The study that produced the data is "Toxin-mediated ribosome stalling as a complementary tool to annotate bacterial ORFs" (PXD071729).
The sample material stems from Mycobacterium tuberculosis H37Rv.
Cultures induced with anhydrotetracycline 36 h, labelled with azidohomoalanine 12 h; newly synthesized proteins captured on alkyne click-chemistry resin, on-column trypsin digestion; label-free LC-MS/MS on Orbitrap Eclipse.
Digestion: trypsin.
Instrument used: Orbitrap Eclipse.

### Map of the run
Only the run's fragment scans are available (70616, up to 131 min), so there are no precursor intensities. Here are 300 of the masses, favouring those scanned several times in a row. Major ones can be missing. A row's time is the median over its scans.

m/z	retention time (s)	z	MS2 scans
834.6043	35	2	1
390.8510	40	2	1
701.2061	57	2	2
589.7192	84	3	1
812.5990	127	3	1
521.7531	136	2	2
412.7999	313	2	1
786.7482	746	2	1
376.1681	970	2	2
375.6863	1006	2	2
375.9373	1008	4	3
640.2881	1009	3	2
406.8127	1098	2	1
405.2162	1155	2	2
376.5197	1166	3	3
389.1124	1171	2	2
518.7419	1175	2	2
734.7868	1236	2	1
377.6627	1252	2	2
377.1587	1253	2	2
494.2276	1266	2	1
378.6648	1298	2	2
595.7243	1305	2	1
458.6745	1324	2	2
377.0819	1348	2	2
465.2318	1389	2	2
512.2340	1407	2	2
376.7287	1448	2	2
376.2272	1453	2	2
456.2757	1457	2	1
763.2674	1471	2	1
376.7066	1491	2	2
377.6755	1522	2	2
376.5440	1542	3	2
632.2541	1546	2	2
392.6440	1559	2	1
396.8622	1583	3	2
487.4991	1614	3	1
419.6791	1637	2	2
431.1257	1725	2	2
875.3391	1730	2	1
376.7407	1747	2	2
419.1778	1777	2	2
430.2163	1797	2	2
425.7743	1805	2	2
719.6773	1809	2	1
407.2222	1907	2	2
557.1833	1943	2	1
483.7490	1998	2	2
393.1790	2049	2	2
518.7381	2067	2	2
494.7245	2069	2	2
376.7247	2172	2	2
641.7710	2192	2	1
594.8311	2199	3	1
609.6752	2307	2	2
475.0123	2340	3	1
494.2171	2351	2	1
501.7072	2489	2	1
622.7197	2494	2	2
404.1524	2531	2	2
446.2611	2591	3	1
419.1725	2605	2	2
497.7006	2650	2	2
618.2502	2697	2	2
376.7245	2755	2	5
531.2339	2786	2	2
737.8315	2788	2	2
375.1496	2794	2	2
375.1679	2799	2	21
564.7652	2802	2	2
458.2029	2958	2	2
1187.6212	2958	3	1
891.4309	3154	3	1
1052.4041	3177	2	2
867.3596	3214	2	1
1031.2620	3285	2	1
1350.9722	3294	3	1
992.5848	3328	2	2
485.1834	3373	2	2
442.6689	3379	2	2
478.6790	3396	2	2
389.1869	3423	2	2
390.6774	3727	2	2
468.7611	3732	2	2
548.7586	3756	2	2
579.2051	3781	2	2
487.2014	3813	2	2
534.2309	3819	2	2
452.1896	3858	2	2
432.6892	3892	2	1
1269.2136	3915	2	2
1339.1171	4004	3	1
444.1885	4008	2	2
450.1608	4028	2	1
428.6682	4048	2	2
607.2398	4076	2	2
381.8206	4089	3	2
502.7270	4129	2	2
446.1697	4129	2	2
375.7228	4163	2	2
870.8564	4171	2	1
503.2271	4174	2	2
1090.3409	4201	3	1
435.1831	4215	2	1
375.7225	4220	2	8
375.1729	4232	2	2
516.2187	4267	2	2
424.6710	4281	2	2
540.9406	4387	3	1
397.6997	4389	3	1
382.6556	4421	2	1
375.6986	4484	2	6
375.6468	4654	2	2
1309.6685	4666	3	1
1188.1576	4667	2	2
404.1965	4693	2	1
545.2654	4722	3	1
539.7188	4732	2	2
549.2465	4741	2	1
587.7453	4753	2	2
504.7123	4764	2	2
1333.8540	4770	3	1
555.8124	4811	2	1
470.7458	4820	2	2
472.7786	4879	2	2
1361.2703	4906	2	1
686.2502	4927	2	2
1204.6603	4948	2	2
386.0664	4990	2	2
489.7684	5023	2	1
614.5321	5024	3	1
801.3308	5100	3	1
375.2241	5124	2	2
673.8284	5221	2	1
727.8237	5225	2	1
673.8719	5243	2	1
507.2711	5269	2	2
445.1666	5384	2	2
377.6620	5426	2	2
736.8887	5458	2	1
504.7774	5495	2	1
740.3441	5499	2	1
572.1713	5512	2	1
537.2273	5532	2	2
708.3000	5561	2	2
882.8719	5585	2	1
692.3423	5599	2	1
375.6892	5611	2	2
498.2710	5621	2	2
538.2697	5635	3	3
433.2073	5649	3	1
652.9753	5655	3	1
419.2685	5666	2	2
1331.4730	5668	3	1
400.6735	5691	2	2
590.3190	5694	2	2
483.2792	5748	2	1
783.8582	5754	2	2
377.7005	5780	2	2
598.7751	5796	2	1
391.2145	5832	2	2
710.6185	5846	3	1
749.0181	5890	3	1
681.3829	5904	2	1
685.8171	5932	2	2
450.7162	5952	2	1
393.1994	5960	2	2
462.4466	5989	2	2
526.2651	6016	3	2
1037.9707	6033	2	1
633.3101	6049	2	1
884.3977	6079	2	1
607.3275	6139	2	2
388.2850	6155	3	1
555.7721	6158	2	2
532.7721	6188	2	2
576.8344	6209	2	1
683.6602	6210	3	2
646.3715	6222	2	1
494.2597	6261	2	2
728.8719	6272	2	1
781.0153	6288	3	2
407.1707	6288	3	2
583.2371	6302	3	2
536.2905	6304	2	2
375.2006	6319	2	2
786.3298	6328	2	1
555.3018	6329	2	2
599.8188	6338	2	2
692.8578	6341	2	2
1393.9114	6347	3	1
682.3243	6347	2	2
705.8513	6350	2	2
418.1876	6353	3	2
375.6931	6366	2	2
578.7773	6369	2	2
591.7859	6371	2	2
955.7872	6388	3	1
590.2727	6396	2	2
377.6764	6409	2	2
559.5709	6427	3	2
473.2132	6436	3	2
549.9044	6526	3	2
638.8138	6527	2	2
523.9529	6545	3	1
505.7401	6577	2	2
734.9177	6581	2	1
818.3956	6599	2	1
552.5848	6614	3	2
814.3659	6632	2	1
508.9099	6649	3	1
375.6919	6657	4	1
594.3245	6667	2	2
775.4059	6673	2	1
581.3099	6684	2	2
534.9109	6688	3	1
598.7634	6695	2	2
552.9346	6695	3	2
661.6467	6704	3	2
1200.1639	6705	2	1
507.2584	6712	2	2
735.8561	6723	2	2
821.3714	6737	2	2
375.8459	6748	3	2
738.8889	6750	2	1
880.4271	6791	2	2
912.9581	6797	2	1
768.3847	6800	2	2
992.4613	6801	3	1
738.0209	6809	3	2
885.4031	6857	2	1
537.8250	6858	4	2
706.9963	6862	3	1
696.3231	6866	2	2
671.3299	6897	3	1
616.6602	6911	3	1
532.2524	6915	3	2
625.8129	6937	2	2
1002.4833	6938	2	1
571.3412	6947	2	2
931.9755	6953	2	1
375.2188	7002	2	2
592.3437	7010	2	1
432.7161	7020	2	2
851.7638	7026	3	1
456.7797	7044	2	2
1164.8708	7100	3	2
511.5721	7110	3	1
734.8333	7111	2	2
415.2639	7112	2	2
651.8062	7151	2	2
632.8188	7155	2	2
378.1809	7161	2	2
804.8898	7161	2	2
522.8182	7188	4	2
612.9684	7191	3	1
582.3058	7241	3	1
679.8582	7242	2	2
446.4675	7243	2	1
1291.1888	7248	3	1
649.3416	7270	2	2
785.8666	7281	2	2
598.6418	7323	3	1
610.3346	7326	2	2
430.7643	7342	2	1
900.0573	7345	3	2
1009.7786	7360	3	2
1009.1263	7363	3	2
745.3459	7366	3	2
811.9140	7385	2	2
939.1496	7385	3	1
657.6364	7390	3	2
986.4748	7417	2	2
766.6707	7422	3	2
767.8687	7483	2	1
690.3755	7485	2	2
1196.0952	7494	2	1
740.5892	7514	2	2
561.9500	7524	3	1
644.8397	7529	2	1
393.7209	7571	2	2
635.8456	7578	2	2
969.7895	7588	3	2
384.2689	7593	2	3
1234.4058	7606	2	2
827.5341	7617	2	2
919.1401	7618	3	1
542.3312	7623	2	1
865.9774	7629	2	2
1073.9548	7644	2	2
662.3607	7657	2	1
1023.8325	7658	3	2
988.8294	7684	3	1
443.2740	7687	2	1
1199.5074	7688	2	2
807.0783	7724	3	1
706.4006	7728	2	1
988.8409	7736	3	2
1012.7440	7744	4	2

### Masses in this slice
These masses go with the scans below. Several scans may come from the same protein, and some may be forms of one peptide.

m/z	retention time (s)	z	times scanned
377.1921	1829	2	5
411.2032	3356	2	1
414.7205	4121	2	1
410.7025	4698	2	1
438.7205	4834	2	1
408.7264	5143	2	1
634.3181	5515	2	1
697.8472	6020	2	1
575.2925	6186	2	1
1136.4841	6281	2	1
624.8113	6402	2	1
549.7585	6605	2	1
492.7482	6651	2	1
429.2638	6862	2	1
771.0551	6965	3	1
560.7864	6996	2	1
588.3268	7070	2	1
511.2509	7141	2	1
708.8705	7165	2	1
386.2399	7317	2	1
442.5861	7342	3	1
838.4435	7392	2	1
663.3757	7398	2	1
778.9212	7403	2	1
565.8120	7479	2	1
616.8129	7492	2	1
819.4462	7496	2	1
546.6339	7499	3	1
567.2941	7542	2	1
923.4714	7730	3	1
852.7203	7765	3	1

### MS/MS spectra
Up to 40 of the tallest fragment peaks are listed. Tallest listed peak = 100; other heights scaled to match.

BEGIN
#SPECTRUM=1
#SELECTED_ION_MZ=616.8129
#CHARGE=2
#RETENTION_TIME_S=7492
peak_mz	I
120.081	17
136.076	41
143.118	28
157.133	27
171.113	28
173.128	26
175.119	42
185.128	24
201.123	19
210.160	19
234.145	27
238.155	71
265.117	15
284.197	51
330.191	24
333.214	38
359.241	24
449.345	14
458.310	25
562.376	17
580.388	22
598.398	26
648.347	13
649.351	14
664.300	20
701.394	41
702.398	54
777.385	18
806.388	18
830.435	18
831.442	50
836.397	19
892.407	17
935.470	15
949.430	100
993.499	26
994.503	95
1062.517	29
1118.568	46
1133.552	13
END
Interpreted peaks: 664.300 y6, 777.385 y7 +I, 892.407 y8 +D, 949.430 y9 +G, 1062.517 y10 +I, 1133.552 y11 +A, 171.113 b2 +VA, 284.197 b3 +I, 201.123 y2-NH3, 143.118 a2
Shortlist:
1. VAIGDIDEAMAK (confident)

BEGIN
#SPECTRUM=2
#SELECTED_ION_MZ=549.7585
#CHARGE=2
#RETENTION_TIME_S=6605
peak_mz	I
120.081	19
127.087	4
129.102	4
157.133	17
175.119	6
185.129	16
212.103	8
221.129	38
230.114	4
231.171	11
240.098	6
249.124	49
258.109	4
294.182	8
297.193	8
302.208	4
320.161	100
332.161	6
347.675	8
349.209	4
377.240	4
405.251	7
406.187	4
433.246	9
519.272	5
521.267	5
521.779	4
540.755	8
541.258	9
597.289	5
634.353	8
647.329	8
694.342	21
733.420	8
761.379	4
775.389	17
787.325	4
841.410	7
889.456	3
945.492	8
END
Interpreted peaks: 294.182 y2 +FK, 597.289 y5 +SSE, 694.342 y6 +P, 347.675 y6 2+, 841.410 y7 +F, 258.109 b2 +QE, 129.102 y1-H2O, 240.098 b2-H2O, 787.325 b7-H2O, 230.114 a2, 540.755 precursor-H2O 2+, 120.081 immonium F, 541.258 precursor-H2O 2+ isotope
Shortlist:
1. QEFPSSEFK (confident)
Likely interfering peptide: GPGIQQLAC(+57.02)R/2 at m/z 550.29, with 175.119 y1, 212.103 b3, 406.187 y3, 519.272 y4, 647.329 y5, 775.389 y6, 945.492 y8

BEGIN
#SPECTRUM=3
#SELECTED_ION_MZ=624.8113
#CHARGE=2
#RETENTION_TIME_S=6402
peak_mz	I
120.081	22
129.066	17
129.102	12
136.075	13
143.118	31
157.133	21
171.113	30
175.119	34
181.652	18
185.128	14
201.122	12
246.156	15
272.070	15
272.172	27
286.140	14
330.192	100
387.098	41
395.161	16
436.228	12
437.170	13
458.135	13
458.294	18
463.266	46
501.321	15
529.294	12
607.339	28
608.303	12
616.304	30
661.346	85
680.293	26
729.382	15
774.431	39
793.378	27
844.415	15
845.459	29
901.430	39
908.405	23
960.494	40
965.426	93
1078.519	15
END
Compared with scan 1, this peptide measures about 16.00 Da heavier. The peaks in common include that scan's b2. Moved by the same mass: that scan's y6 to 680.293, y7 to 793.378, y8 to 908.405, y9 to 965.426, y10 to 1078.519.
Interpreted peaks: 436.228 y4, 680.293 y6 +DE, 793.378 y7 +I, 908.405 y8 +D, 965.426 y9 +G, 1078.519 y10 +I, 171.113 b2 +VA, 129.102 y1-H2O, 201.122 y2-NH3, 729.382 y7-CH4SO, 901.430 y9-CH4SO, 143.118 a2, 616.304 precursor-NH3 2+, 286.140 internal IGD
Shortlist:
1. VAIGDIDEAM(+15.99)AK (confident)

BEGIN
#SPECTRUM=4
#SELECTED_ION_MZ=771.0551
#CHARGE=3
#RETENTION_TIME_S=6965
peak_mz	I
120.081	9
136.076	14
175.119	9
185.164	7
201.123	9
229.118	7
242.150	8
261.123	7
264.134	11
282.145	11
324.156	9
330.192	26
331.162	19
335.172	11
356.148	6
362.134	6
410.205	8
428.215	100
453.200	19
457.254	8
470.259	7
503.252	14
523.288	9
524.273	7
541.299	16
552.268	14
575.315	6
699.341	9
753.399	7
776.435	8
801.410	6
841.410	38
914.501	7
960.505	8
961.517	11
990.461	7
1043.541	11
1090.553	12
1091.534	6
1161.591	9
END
Interpreted peaks: 331.162 y4, 428.215 y5 +P, 229.118 b2 +EV, 470.259 b4 +IQ, 541.299 b5 +A, 801.410 b7 +PY, 914.501 b8 +I, 1043.541 b9 +E, 410.205 y5-H2O, 699.341 y8-H2O, 523.288 b5-H2O, 524.273 b5-NH3, 201.123 a2, 242.150 internal IQ, 261.123 internal PY, 264.134 internal PPS-H2O, 282.145 internal PPS, 324.156 internal EPP, 356.148 internal PEE, 453.200 internal EPPE, 503.252 internal PYIE, 552.268 internal PPEEV, 120.081 immonium F, 136.076 immonium Y
Shortlist:
1. EVIQAPYIEPPEEVFAAPPSAG (probable)

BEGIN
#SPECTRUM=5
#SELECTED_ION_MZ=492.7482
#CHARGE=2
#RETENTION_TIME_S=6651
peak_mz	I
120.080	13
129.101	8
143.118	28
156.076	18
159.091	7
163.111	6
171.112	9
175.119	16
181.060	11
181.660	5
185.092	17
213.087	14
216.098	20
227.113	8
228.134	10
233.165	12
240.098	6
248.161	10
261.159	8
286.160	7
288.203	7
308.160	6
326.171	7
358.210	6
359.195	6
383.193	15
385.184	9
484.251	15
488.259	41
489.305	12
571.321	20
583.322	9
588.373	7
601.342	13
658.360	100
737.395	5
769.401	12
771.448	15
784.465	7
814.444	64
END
Interpreted peaks: -
Shortlist: unidentified
Part of the spectrum fits: DPLGIGAANR/2 at m/z 492.27, with 175.119 y1, 213.087 b2, 326.171 b3, 383.193 b4, 488.259 y5, 601.342 y6, 658.360 y7, 771.448 y8

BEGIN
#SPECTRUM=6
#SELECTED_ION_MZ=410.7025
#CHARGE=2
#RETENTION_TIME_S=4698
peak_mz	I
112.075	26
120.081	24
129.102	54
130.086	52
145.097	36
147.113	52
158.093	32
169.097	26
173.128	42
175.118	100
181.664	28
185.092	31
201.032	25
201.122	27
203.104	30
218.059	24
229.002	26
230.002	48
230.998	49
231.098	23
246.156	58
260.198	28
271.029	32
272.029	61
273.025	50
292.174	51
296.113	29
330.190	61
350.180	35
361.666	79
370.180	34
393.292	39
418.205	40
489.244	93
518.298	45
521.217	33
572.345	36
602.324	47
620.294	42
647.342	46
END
Interpreted peaks: 175.118 y1 +R, 246.156 y2 +A, 521.217 y4 +C(+57.02)D, 620.294 y5 +V, 201.122 b2 +VT, 158.093 y1-NH3, 173.128 a2
Shortlist:
1. VTVC(+57.02)DAR (probable)

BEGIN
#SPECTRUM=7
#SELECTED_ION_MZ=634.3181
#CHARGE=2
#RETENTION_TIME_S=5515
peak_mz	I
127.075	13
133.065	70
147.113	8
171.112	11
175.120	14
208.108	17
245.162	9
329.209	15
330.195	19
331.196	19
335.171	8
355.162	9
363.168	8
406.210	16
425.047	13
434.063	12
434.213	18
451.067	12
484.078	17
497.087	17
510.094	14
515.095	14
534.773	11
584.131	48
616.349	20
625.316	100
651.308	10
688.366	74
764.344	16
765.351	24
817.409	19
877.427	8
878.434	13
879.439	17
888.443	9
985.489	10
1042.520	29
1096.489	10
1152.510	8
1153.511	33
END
Interpreted peaks: 175.120 y1 +R, 688.366 y6, 817.409 y7 +E, 888.443 y8 +A, 1042.520 y10 +GP, 208.108 b2-H2O, 363.168 b4-NH3, 625.316 precursor-H2O 2+, 355.162 internal GPAE
Shortlist:
1. QPGPAEPELSSR (confident)

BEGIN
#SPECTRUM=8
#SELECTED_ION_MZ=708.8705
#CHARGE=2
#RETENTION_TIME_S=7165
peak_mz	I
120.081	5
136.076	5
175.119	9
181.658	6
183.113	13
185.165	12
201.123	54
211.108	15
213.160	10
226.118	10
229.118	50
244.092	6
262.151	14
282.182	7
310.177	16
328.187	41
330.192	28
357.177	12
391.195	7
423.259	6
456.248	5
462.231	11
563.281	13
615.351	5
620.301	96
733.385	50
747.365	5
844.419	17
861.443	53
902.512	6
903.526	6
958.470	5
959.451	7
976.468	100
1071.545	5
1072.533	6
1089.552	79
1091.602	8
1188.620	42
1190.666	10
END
Interpreted peaks: 175.119 y1 +R, 262.151 y2 +S, 391.195 y3 +E, 462.231 y4 +A, 563.281 y5 +T, 620.301 y6 +G, 733.385 y7 +L, 861.443 y8 +Q, 976.468 y9 +D, 1089.552 y10 +L, 1188.620 y11 +V, 229.118 b2 +EV, 328.187 b3 +V, 844.419 y8-NH3, 959.451 y9-NH3, 1071.545 y10-H2O, 1072.533 y10-NH3, 211.108 b2-H2O, 310.177 b3-H2O, 423.259 b4-H2O, 201.123 a2, 185.165 internal VL-CO, 213.160 internal VL, 244.092 internal DQ, 357.177 internal LDQ, 456.248 internal VLDQ
Shortlist:
1. EVVLDQLGTAESR (confident)

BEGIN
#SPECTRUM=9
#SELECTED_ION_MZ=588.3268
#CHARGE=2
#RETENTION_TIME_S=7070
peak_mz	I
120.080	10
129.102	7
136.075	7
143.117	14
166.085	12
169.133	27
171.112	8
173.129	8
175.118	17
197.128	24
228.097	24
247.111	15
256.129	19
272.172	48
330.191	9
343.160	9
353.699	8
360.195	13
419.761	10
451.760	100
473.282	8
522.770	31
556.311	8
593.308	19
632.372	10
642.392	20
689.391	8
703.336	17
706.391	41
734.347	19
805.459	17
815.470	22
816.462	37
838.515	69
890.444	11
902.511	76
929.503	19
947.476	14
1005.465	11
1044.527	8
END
Interpreted peaks: 175.118 y1 +R, 593.308 y5, 706.391 y6 +I, 353.699 y6 2+, 805.459 y7 +V, 902.511 y8 +P, 451.760 y8 2+, 642.392 y6-CH4SO, 838.515 y8-CH4SO, 419.761 y8-CH4SO 2+, 256.129 b3-H2O, 360.195 internal VIM(+15.99)
Shortlist:
1. SSVPVIM(+15.99)VTAR (confident)

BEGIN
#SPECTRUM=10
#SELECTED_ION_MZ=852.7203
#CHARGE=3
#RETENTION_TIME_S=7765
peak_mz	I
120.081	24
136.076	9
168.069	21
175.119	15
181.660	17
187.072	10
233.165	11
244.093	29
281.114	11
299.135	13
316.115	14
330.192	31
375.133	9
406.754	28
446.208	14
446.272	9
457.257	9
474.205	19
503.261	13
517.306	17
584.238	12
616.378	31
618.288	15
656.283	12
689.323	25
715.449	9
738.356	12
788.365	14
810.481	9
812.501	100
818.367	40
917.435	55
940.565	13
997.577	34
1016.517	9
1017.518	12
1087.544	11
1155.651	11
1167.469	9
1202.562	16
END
Interpreted peaks: 175.119 y1 +R, 503.261 y4 +EQA, 618.288 y5 +D, 689.323 y6 +A, 818.367 y7 +E, 917.435 y8 +V, 1016.517 y9 +V, 1087.544 y10 +A, 1202.562 y11 +D, 187.072 b2 +AD, 316.115 b3 +E, 120.081 immonium F, 136.076 immonium Y
Shortlist:
1. ADEIAFGYSDDGIDAVVEADEQAR (probable)

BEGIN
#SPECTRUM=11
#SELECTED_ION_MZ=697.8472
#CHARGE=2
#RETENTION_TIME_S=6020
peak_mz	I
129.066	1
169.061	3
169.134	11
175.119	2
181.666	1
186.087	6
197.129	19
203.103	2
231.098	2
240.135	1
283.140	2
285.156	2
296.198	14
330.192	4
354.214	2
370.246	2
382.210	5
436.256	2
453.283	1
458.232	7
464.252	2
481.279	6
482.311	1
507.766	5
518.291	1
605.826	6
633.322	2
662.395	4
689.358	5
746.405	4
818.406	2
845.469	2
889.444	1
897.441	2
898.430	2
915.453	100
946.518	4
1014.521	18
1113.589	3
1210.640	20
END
Interpreted peaks: 518.291 y5, 633.322 y6 +D, 746.405 y7 +I, 845.469 y8 +V, 946.518 y9 +T, 231.098 b2 +TE, 203.103 a2
Shortlist:
1. TEAM(+15.99)TVIDVNTGK (probable)

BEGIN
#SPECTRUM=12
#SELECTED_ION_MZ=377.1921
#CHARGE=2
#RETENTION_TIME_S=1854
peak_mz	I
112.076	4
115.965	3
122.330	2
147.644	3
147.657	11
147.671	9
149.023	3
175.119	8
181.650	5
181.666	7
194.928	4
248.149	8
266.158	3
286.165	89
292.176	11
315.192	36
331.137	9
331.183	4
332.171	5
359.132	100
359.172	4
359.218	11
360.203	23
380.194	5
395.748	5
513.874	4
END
Interpreted peaks: -
Shortlist: unassigned

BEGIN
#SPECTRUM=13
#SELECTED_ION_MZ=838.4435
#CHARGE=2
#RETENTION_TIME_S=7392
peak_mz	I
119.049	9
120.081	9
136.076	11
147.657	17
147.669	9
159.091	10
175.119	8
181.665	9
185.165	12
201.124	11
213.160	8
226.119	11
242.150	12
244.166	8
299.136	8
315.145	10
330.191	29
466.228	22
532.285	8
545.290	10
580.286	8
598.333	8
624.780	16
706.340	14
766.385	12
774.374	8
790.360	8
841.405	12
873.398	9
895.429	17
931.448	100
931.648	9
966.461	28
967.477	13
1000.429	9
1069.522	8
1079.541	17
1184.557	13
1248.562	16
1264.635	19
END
Interpreted peaks: 175.119 y1 +R, 532.285 y5, 766.385 y7 +AY, 895.429 y8 +E, 966.461 y9 +A, 1079.541 y10 +L, 1264.635 y12 +GQ, 136.076 immonium Y
Shortlist:
1. AVLQGQLAEAYAASQR (probable)

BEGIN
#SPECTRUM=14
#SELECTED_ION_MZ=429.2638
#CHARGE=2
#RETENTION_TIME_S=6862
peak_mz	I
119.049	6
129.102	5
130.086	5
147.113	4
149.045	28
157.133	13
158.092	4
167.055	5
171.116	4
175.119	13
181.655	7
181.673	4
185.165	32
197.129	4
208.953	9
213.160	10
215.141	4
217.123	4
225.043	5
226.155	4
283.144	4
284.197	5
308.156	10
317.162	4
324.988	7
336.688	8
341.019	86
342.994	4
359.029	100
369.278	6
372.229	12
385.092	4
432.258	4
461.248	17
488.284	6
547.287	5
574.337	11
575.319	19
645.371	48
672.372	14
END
Interpreted peaks: 175.119 y1 +R, 461.248 y5, 574.337 y6 +I, 645.371 y7 +A, 213.160 b2 +VI, 284.197 b3 +A, 158.092 y1-NH3, 185.165 a2
Shortlist:
1. VIAITGGAR (confident)

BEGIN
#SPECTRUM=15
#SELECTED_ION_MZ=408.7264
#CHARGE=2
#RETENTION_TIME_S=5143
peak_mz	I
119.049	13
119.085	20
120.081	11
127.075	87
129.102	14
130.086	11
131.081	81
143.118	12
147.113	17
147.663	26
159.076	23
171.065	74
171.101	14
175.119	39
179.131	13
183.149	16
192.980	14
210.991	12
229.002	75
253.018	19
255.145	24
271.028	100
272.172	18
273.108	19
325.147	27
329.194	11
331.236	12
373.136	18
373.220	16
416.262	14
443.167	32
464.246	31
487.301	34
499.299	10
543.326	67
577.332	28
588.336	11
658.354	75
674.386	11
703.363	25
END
Interpreted peaks: 147.113 y1 +K, 331.236 y3 +LA, 588.336 y5 +EQ, 703.363 y6 +D, 129.102 y1-H2O, 130.086 y1-NH3
Shortlist:
1. IDEQLAK (probable)

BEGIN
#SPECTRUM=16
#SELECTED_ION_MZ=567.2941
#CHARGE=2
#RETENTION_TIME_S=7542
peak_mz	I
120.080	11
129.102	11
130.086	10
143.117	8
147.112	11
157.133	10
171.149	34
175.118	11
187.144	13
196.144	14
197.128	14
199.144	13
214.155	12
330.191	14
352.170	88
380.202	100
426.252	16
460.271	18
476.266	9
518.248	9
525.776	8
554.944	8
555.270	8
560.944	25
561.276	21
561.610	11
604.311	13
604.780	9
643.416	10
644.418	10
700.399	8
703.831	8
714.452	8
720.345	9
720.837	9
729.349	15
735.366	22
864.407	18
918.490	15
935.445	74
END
Interpreted peaks: 175.118 y1 +R, 476.266 y4 +AVM, 735.366 y6 +MQ, 864.407 y7 +E, 935.445 y8 +A, 199.144 b2 +VV, 171.149 a2
Shortlist:
1. VVAEMQAVMR (confident)

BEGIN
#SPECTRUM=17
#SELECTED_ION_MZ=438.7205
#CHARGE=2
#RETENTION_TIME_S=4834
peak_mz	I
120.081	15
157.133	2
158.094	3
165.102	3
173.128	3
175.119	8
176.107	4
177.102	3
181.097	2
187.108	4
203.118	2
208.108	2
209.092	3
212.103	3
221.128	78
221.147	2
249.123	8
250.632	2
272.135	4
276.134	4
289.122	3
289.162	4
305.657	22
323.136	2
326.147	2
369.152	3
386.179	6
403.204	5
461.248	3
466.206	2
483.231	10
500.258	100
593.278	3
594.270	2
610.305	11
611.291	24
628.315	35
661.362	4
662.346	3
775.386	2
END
Interpreted peaks: 175.119 y1 +R, 289.162 y2 +N, 403.204 y3 +N, 500.258 y4 +P, 250.632 y4 2+, 628.315 y5 +Q, 775.386 y6 +F, 249.123 b2 +TF, 158.094 y1-NH3, 272.135 y2-NH3, 386.179 y3-NH3, 483.231 y4-NH3, 611.291 y5-NH3, 221.128 a2, 212.103 internal PN, 276.134 internal FQ, 326.147 internal PNN, 120.081 immonium F
Shortlist:
1. TFQPNNR (confident)

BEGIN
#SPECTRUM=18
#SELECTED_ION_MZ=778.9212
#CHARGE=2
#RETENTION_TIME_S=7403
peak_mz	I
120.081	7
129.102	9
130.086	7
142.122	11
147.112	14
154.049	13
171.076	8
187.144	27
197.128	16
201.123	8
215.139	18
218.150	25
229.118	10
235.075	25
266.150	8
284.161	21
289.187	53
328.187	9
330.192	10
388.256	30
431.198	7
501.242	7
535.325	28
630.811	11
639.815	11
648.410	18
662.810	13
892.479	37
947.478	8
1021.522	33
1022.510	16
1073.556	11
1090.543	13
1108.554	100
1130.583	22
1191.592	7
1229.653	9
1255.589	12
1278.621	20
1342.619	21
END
Interpreted peaks: 1073.556 y10, 1130.583 y11 +G, 1229.653 y12 +V, 229.118 b2 +DL, 328.187 b3 +V, 201.123 a2
Shortlist:
1. DLVVGPSTEIISGNR (probable)
Likely interfering peptide: LTSM(+15.99)SEDELFVAAK/2 at m/z 778.88, with 147.112 y1, 215.139 b2, 218.150 y2, 289.187 y3, 388.256 y4, 535.325 y5, 648.410 y6, 892.479 y8, 1021.522 y9, 1108.554 y10, 1255.589 y11, 1342.619 y12

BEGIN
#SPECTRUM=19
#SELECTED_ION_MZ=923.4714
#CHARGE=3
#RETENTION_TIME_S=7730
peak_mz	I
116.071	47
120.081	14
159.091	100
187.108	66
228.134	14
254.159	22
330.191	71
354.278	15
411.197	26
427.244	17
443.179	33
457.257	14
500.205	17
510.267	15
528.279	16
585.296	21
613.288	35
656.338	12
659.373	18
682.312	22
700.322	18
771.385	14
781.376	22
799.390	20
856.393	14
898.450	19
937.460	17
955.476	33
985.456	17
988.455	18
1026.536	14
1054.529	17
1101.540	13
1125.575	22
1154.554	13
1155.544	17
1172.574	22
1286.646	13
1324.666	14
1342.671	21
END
Interpreted peaks: 116.071 y1 +P, 187.108 y2 +A, 528.279 b7, 656.338 b8 +Q, 988.455 b11 +SMN, 1101.540 b12 +L, 1172.574 b13 +A, 1342.671 b15 +LG, 1125.575 y12-H2O, 411.197 b6-H2O, 510.267 b7-H2O, 856.393 b10-H2O, 1154.554 b13-H2O, 1155.544 b13-NH3, 1324.666 b15-H2O, 228.134 internal VQ, 443.179 internal PETD, 613.288 internal PETDGL, 159.091 immonium W
Shortlist:
1. GTAGAAVQSMNLALGWPETDGLSVVGVAP (probable)

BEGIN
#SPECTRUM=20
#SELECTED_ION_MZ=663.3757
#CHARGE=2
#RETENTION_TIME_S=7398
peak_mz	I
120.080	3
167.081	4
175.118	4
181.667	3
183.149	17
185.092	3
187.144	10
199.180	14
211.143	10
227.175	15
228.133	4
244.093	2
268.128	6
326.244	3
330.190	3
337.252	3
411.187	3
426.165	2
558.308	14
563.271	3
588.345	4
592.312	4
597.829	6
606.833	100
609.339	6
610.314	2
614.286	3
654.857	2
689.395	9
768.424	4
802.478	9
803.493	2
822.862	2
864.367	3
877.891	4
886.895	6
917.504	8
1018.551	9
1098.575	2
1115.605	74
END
Interpreted peaks: 175.118 y1 +R, 588.345 y5, 689.395 y6 +T, 802.478 y7 +L, 917.504 y8 +D, 1018.551 y9 +T, 1115.605 y10 +P, 558.308 y10 2+, 606.833 y11 2+ +P, 211.143 b2 +LP, 1098.575 y10-NH3, 597.829 y11-H2O 2+, 183.149 a2, 654.857 precursor-NH3 2+, 411.187 internal PPTD
Shortlist:
1. LPPTDLTTAQLR (confident)

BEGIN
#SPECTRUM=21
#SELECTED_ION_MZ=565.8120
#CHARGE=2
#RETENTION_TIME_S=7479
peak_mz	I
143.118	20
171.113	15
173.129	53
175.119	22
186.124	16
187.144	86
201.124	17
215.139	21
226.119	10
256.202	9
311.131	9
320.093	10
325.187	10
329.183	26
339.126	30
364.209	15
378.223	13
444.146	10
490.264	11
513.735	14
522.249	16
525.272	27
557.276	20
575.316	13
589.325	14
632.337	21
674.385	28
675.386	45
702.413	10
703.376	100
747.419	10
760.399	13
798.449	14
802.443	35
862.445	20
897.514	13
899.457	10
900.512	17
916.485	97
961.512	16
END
Interpreted peaks: 175.119 y1 +R, 632.337 y5, 703.376 y6 +A, 802.443 y7 +V, 916.485 y8 +N, 215.139 b2 +TL, 329.183 b3 +N, 899.457 y8-NH3, 187.144 a2, 143.118 internal VA-CO, 171.113 internal VA, 173.129 internal LS-CO, 201.124 internal LS
Shortlist:
1. TLNVAQELSR (confident)

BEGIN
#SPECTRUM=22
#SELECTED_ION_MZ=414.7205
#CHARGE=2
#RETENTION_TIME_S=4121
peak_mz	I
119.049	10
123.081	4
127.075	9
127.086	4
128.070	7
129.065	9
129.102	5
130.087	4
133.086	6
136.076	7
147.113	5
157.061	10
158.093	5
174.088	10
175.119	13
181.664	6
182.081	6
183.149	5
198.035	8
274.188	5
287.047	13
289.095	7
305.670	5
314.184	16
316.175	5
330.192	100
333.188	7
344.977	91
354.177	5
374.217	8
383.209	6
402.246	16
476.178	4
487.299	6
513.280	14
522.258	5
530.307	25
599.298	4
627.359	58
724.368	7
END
Interpreted peaks: 175.119 y1 +R, 274.188 y2 +V, 402.246 y3 +Q, 530.307 y4 +Q, 627.359 y5 +P, 314.184 y5 2+, 158.093 y1-NH3, 513.280 y4-NH3, 305.670 y5-NH3 2+, 174.088 a2, 354.177 internal PQQ
Shortlist:
1. NSPQQVR (confident)

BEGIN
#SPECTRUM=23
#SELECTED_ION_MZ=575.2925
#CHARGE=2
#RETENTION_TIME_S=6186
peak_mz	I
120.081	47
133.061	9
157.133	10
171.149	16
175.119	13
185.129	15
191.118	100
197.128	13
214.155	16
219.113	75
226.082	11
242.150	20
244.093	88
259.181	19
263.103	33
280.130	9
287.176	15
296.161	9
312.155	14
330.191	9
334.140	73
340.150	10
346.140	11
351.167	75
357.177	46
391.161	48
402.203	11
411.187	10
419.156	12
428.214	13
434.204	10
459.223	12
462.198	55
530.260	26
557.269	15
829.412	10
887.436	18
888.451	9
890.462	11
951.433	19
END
Interpreted peaks: 175.119 y1 +R, 951.433 y8, 887.436 y8-CH4SO, 171.149 a2
Shortlist:
1. VVAEM(+15.99)QAVMR (possible)
2. VVAEMQAVM(+15.99)R (unlikely)
The doubt is over which residue is modified.

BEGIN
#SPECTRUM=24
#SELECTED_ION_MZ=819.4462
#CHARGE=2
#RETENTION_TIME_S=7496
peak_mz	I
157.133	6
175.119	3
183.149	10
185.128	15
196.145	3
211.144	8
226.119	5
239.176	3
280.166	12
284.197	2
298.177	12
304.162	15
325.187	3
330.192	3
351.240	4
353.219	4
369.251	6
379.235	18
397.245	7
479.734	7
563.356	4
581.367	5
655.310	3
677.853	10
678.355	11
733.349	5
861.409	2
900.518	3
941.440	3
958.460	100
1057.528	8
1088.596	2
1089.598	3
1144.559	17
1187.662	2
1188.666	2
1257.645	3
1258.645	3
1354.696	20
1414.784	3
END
Interpreted peaks: 175.119 y1 +R, 304.162 y2 +E, 733.349 y7, 861.409 y8 +Q, 958.460 y9 +P, 479.734 y9 2+, 1057.528 y10 +V, 1144.559 y11 +S, 1257.645 y12 +L, 1354.696 y13 +P, 677.853 y13 2+, 185.128 b2 +IA, 284.197 b3 +V, 581.367 b6 +PLS, 941.440 y9-NH3, 563.356 b6-H2O, 157.133 a2, 183.149 internal PL-CO, 211.144 internal PL, 226.119 internal PQ, 280.166 internal PLS-H2O, 298.177 internal PLS, 325.187 internal VPQ, 397.245 internal VPLS, 678.355 y13 2+ isotope, 1258.645 y12 isotope
Shortlist:
1. IAVPLSVPQGGVTDER (confident)

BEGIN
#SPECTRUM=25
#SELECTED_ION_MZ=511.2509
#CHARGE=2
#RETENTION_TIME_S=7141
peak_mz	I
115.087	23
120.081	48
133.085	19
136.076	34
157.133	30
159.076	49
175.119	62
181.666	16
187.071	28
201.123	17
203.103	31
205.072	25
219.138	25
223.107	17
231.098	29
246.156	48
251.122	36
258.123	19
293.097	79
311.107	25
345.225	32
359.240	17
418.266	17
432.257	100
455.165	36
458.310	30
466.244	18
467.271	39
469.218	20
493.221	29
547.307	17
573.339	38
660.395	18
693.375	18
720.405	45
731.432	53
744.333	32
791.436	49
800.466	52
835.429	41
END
Interpreted peaks: 175.119 y1 +R, 246.156 y2 +A, 359.240 y3 +I, 458.310 y4 +V, 573.339 y5 +D, 720.405 y6 +F, 835.429 y7 +D, 187.071 b2 +DA, 159.076 a2, 120.081 immonium F
Shortlist:
1. DADFDVIAR (confident)

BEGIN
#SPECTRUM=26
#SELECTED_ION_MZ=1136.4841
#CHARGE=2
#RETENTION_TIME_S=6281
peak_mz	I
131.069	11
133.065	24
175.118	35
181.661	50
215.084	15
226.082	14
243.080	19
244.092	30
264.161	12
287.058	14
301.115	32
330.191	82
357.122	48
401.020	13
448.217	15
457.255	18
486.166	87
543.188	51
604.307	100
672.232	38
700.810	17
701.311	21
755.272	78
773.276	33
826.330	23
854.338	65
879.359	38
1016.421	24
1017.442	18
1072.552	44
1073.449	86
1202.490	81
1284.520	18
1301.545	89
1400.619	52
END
Interpreted peaks: 175.118 y1 +R, 448.217 y4 +SAD, 604.307 y6 +GV, 879.359 y8 +C(+57.02)D, 1016.421 y9 +H, 1073.449 y10 +G, 1202.490 y11 +E, 1301.545 y12 +V, 1400.619 y13 +V, 700.810 y13 2+, 243.080 b2 +C(+39.99)V, 357.122 b3 +N, 486.166 b4 +E, 543.188 b5 +G, 672.232 b6 +E, 773.276 b7 +T, 701.311 y7-H2O, 1284.520 y12-NH3, 755.272 b7-H2O, 854.338 b8-H2O, 826.330 b15-NH3 2+, 215.084 a2, 226.082 internal NE-H2O, 244.092 internal NE, 301.115 internal NEG
Shortlist:
1. C(+39.99)VNEGETVVVEGHC(+57.02)DGVSADR (likely)

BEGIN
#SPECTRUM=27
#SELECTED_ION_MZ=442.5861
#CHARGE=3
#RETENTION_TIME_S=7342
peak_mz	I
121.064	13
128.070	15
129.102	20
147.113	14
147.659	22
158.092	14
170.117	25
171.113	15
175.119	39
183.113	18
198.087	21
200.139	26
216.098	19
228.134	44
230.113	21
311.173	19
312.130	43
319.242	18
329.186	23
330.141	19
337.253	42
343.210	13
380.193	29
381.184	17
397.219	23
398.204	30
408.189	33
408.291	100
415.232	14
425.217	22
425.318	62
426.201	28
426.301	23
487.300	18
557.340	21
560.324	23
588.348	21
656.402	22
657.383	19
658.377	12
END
Interpreted peaks: 175.119 y1 +R, 487.300 y4 +AQL, 588.348 y5 +T, 158.092 y1-NH3
Shortlist:
1. LPPTDLTTAQLR (probable)

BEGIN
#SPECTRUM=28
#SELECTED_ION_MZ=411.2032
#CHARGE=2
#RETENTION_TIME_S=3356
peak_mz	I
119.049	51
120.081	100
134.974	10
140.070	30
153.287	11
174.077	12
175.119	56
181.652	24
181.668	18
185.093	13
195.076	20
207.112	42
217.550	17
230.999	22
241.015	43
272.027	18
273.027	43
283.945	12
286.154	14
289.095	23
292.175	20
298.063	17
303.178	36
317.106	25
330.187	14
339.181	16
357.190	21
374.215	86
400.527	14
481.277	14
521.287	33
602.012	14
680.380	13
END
Interpreted peaks: -
Shortlist: unknown

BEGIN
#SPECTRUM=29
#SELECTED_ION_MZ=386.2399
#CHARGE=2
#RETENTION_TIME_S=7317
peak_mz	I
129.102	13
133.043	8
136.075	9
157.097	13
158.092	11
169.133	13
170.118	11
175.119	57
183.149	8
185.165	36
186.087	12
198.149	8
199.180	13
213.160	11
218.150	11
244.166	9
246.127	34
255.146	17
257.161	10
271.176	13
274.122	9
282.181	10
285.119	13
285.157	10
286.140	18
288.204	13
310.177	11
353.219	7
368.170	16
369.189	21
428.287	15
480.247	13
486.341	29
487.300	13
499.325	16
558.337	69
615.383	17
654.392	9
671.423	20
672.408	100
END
Interpreted peaks: 175.119 y1 +R, 288.204 y2 +L, 486.341 y4 +VV, 615.383 y5 +E, 672.408 y6 +G, 157.097 b2 +VG, 286.140 b3 +E, 158.092 y1-NH3, 271.176 y2-NH3, 654.392 y6-H2O, 129.102 a2
Shortlist:
1. VGEVVLR (confident)

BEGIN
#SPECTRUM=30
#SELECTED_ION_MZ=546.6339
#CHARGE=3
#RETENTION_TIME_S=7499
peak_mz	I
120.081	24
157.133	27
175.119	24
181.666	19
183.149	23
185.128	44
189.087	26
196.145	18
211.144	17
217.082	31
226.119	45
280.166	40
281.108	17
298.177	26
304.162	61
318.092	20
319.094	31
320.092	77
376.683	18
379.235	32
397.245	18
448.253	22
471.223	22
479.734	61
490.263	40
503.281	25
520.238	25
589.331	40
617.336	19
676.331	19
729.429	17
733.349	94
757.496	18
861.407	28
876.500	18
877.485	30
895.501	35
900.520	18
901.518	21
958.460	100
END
The same neutral mass as scan 24, in a different charge state and at about the same time. The peaks in common include scan 24's b2, y1, y2, y7, y8, y9 and y9 2+.
Interpreted peaks: 175.119 y1 +R, 304.162 y2 +E, 520.238 y4 +TD, 676.331 y6 +GV, 733.349 y7 +G, 861.407 y8 +Q, 958.460 y9 +P, 479.734 y9 2+, 185.128 b2 +IA, 471.223 y9-NH3 2+, 157.133 a2, 280.166 internal PLS-H2O, 298.177 internal PLS, 397.245 internal VPLS
Shortlist:
1. IAVPLSVPQGGVTDER (confident)

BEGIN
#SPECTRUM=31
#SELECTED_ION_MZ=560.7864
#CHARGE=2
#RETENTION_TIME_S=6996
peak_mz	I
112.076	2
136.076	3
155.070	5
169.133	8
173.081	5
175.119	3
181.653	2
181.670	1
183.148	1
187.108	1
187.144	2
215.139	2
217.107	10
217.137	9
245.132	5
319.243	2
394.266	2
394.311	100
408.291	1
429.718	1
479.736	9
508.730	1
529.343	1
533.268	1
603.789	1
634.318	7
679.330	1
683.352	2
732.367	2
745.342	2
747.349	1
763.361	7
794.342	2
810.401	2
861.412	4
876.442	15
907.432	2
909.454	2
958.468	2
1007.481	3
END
Interpreted peaks: 175.119 y1 +R, 533.268 y4 +QET, 634.318 y5 +T, 763.361 y6 +E, 876.442 y7 +L, 1007.481 y8 +M, 245.132 b2 +LM, 745.342 y6-H2O, 429.718 y7-H2O 2+, 217.137 a2
Shortlist:
1. LMLETQETR (confident)

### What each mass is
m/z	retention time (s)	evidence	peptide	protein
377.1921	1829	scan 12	not assigned	-
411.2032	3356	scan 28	not assigned	-
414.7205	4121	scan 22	NSPQQVR	eccCb1
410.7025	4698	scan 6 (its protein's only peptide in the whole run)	VTVC(+57.02)DAR	XshC-Cox1 family protein (O53711) (rests on one peptide)
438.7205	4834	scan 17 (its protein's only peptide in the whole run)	TFQPNNR	rpmH (rests on one peptide)
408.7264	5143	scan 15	IDEQLAK	rne
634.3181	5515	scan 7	QPGPAEPELSSR	lepB
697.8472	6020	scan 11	TEAM(+15.99)TVIDVNTGK	rne
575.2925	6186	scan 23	VVAEM(+15.99)QAVMR (only a guess)	eccCb1, if the peptide is right
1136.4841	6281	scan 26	C(+39.99)VNEGETVVVEGHC(+57.02)DGVSADR (uncertain)	SnoaL-like domain-containing protein (P96818), if the peptide is right
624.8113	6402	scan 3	VAIGDIDEAM(+15.99)AK	Probable short-chain type dehydrogenase (P95150)
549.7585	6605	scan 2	QEFPSSEFK	eccCb1
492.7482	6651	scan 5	not assigned	-
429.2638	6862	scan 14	VIAITGGAR	Probable short-chain type dehydrogenase (P95150)
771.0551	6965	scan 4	EVIQAPYIEPPEEVFAAPPSAG	eccCb1
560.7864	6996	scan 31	LMLETQETR	rne
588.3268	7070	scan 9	SSVPVIM(+15.99)VTAR	regX3
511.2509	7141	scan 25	DADFDVIAR	vapC11
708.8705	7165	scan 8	EVVLDQLGTAESR	eccCb1
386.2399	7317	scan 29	VGEVVLR	ureC
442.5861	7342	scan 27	LPPTDLTTAQLR	eccCb1
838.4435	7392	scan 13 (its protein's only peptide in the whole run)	AVLQGQLAEAYAASQR	Methyltransferase domain-containing protein (P71925) (rests on one peptide)
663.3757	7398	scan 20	LPPTDLTTAQLR	eccCb1
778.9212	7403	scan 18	DLVVGPSTEIISGNR	ureC
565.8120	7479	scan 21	TLNVAQELSR	fadD28
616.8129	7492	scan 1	VAIGDIDEAMAK	Probable short-chain type dehydrogenase (P95150)
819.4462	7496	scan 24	IAVPLSVPQGGVTDER	fadD28
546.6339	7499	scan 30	IAVPLSVPQGGVTDER	fadD28
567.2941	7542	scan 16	VVAEMQAVMR	eccCb1
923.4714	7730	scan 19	GTAGAAVQSMNLALGWPETDGLSVVGVAP	argC
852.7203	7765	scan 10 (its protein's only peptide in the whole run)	ADEIAFGYSDDGIDAVVEADEQAR	mshB (rests on one peptide)

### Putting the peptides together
- Scans 1, 3 and 14: 2 peptides of Probable short-chain type dehydrogenase (Rv1865c, P95150). These scans cover residues 19-27 and 44-55 of its 286 residues.
- Scans 2, 4, 8, 16, 20, 22 and 27: 6 peptides of ESX-1 secretion system protein EccCb1 (eccCb1, P9WNB1). These scans cover residues 12-24, 146-155, 397-403, 450-461, 544-552 and 570-591 of its 591 residues. Scan 23 may belong here too.
- Scans 11, 15 and 31: 3 peptides of Ribonuclease E (rne, P71905). These scans cover residues 96-104, 615-621 and 640-652 of its 953 residues.
- Scans 18 and 29: 2 peptides of Urease subunit alpha (ureC, P9WFF1). These scans cover residues 116-130 and 374-380 of its 577 residues.
- Scans 21, 24 and 30: 2 peptides of Long-chain-fatty-acid--AMP ligase FadD28 (fadD28, P9WQ59). These scans cover residues 48-57 and 88-103 of its 580 residues.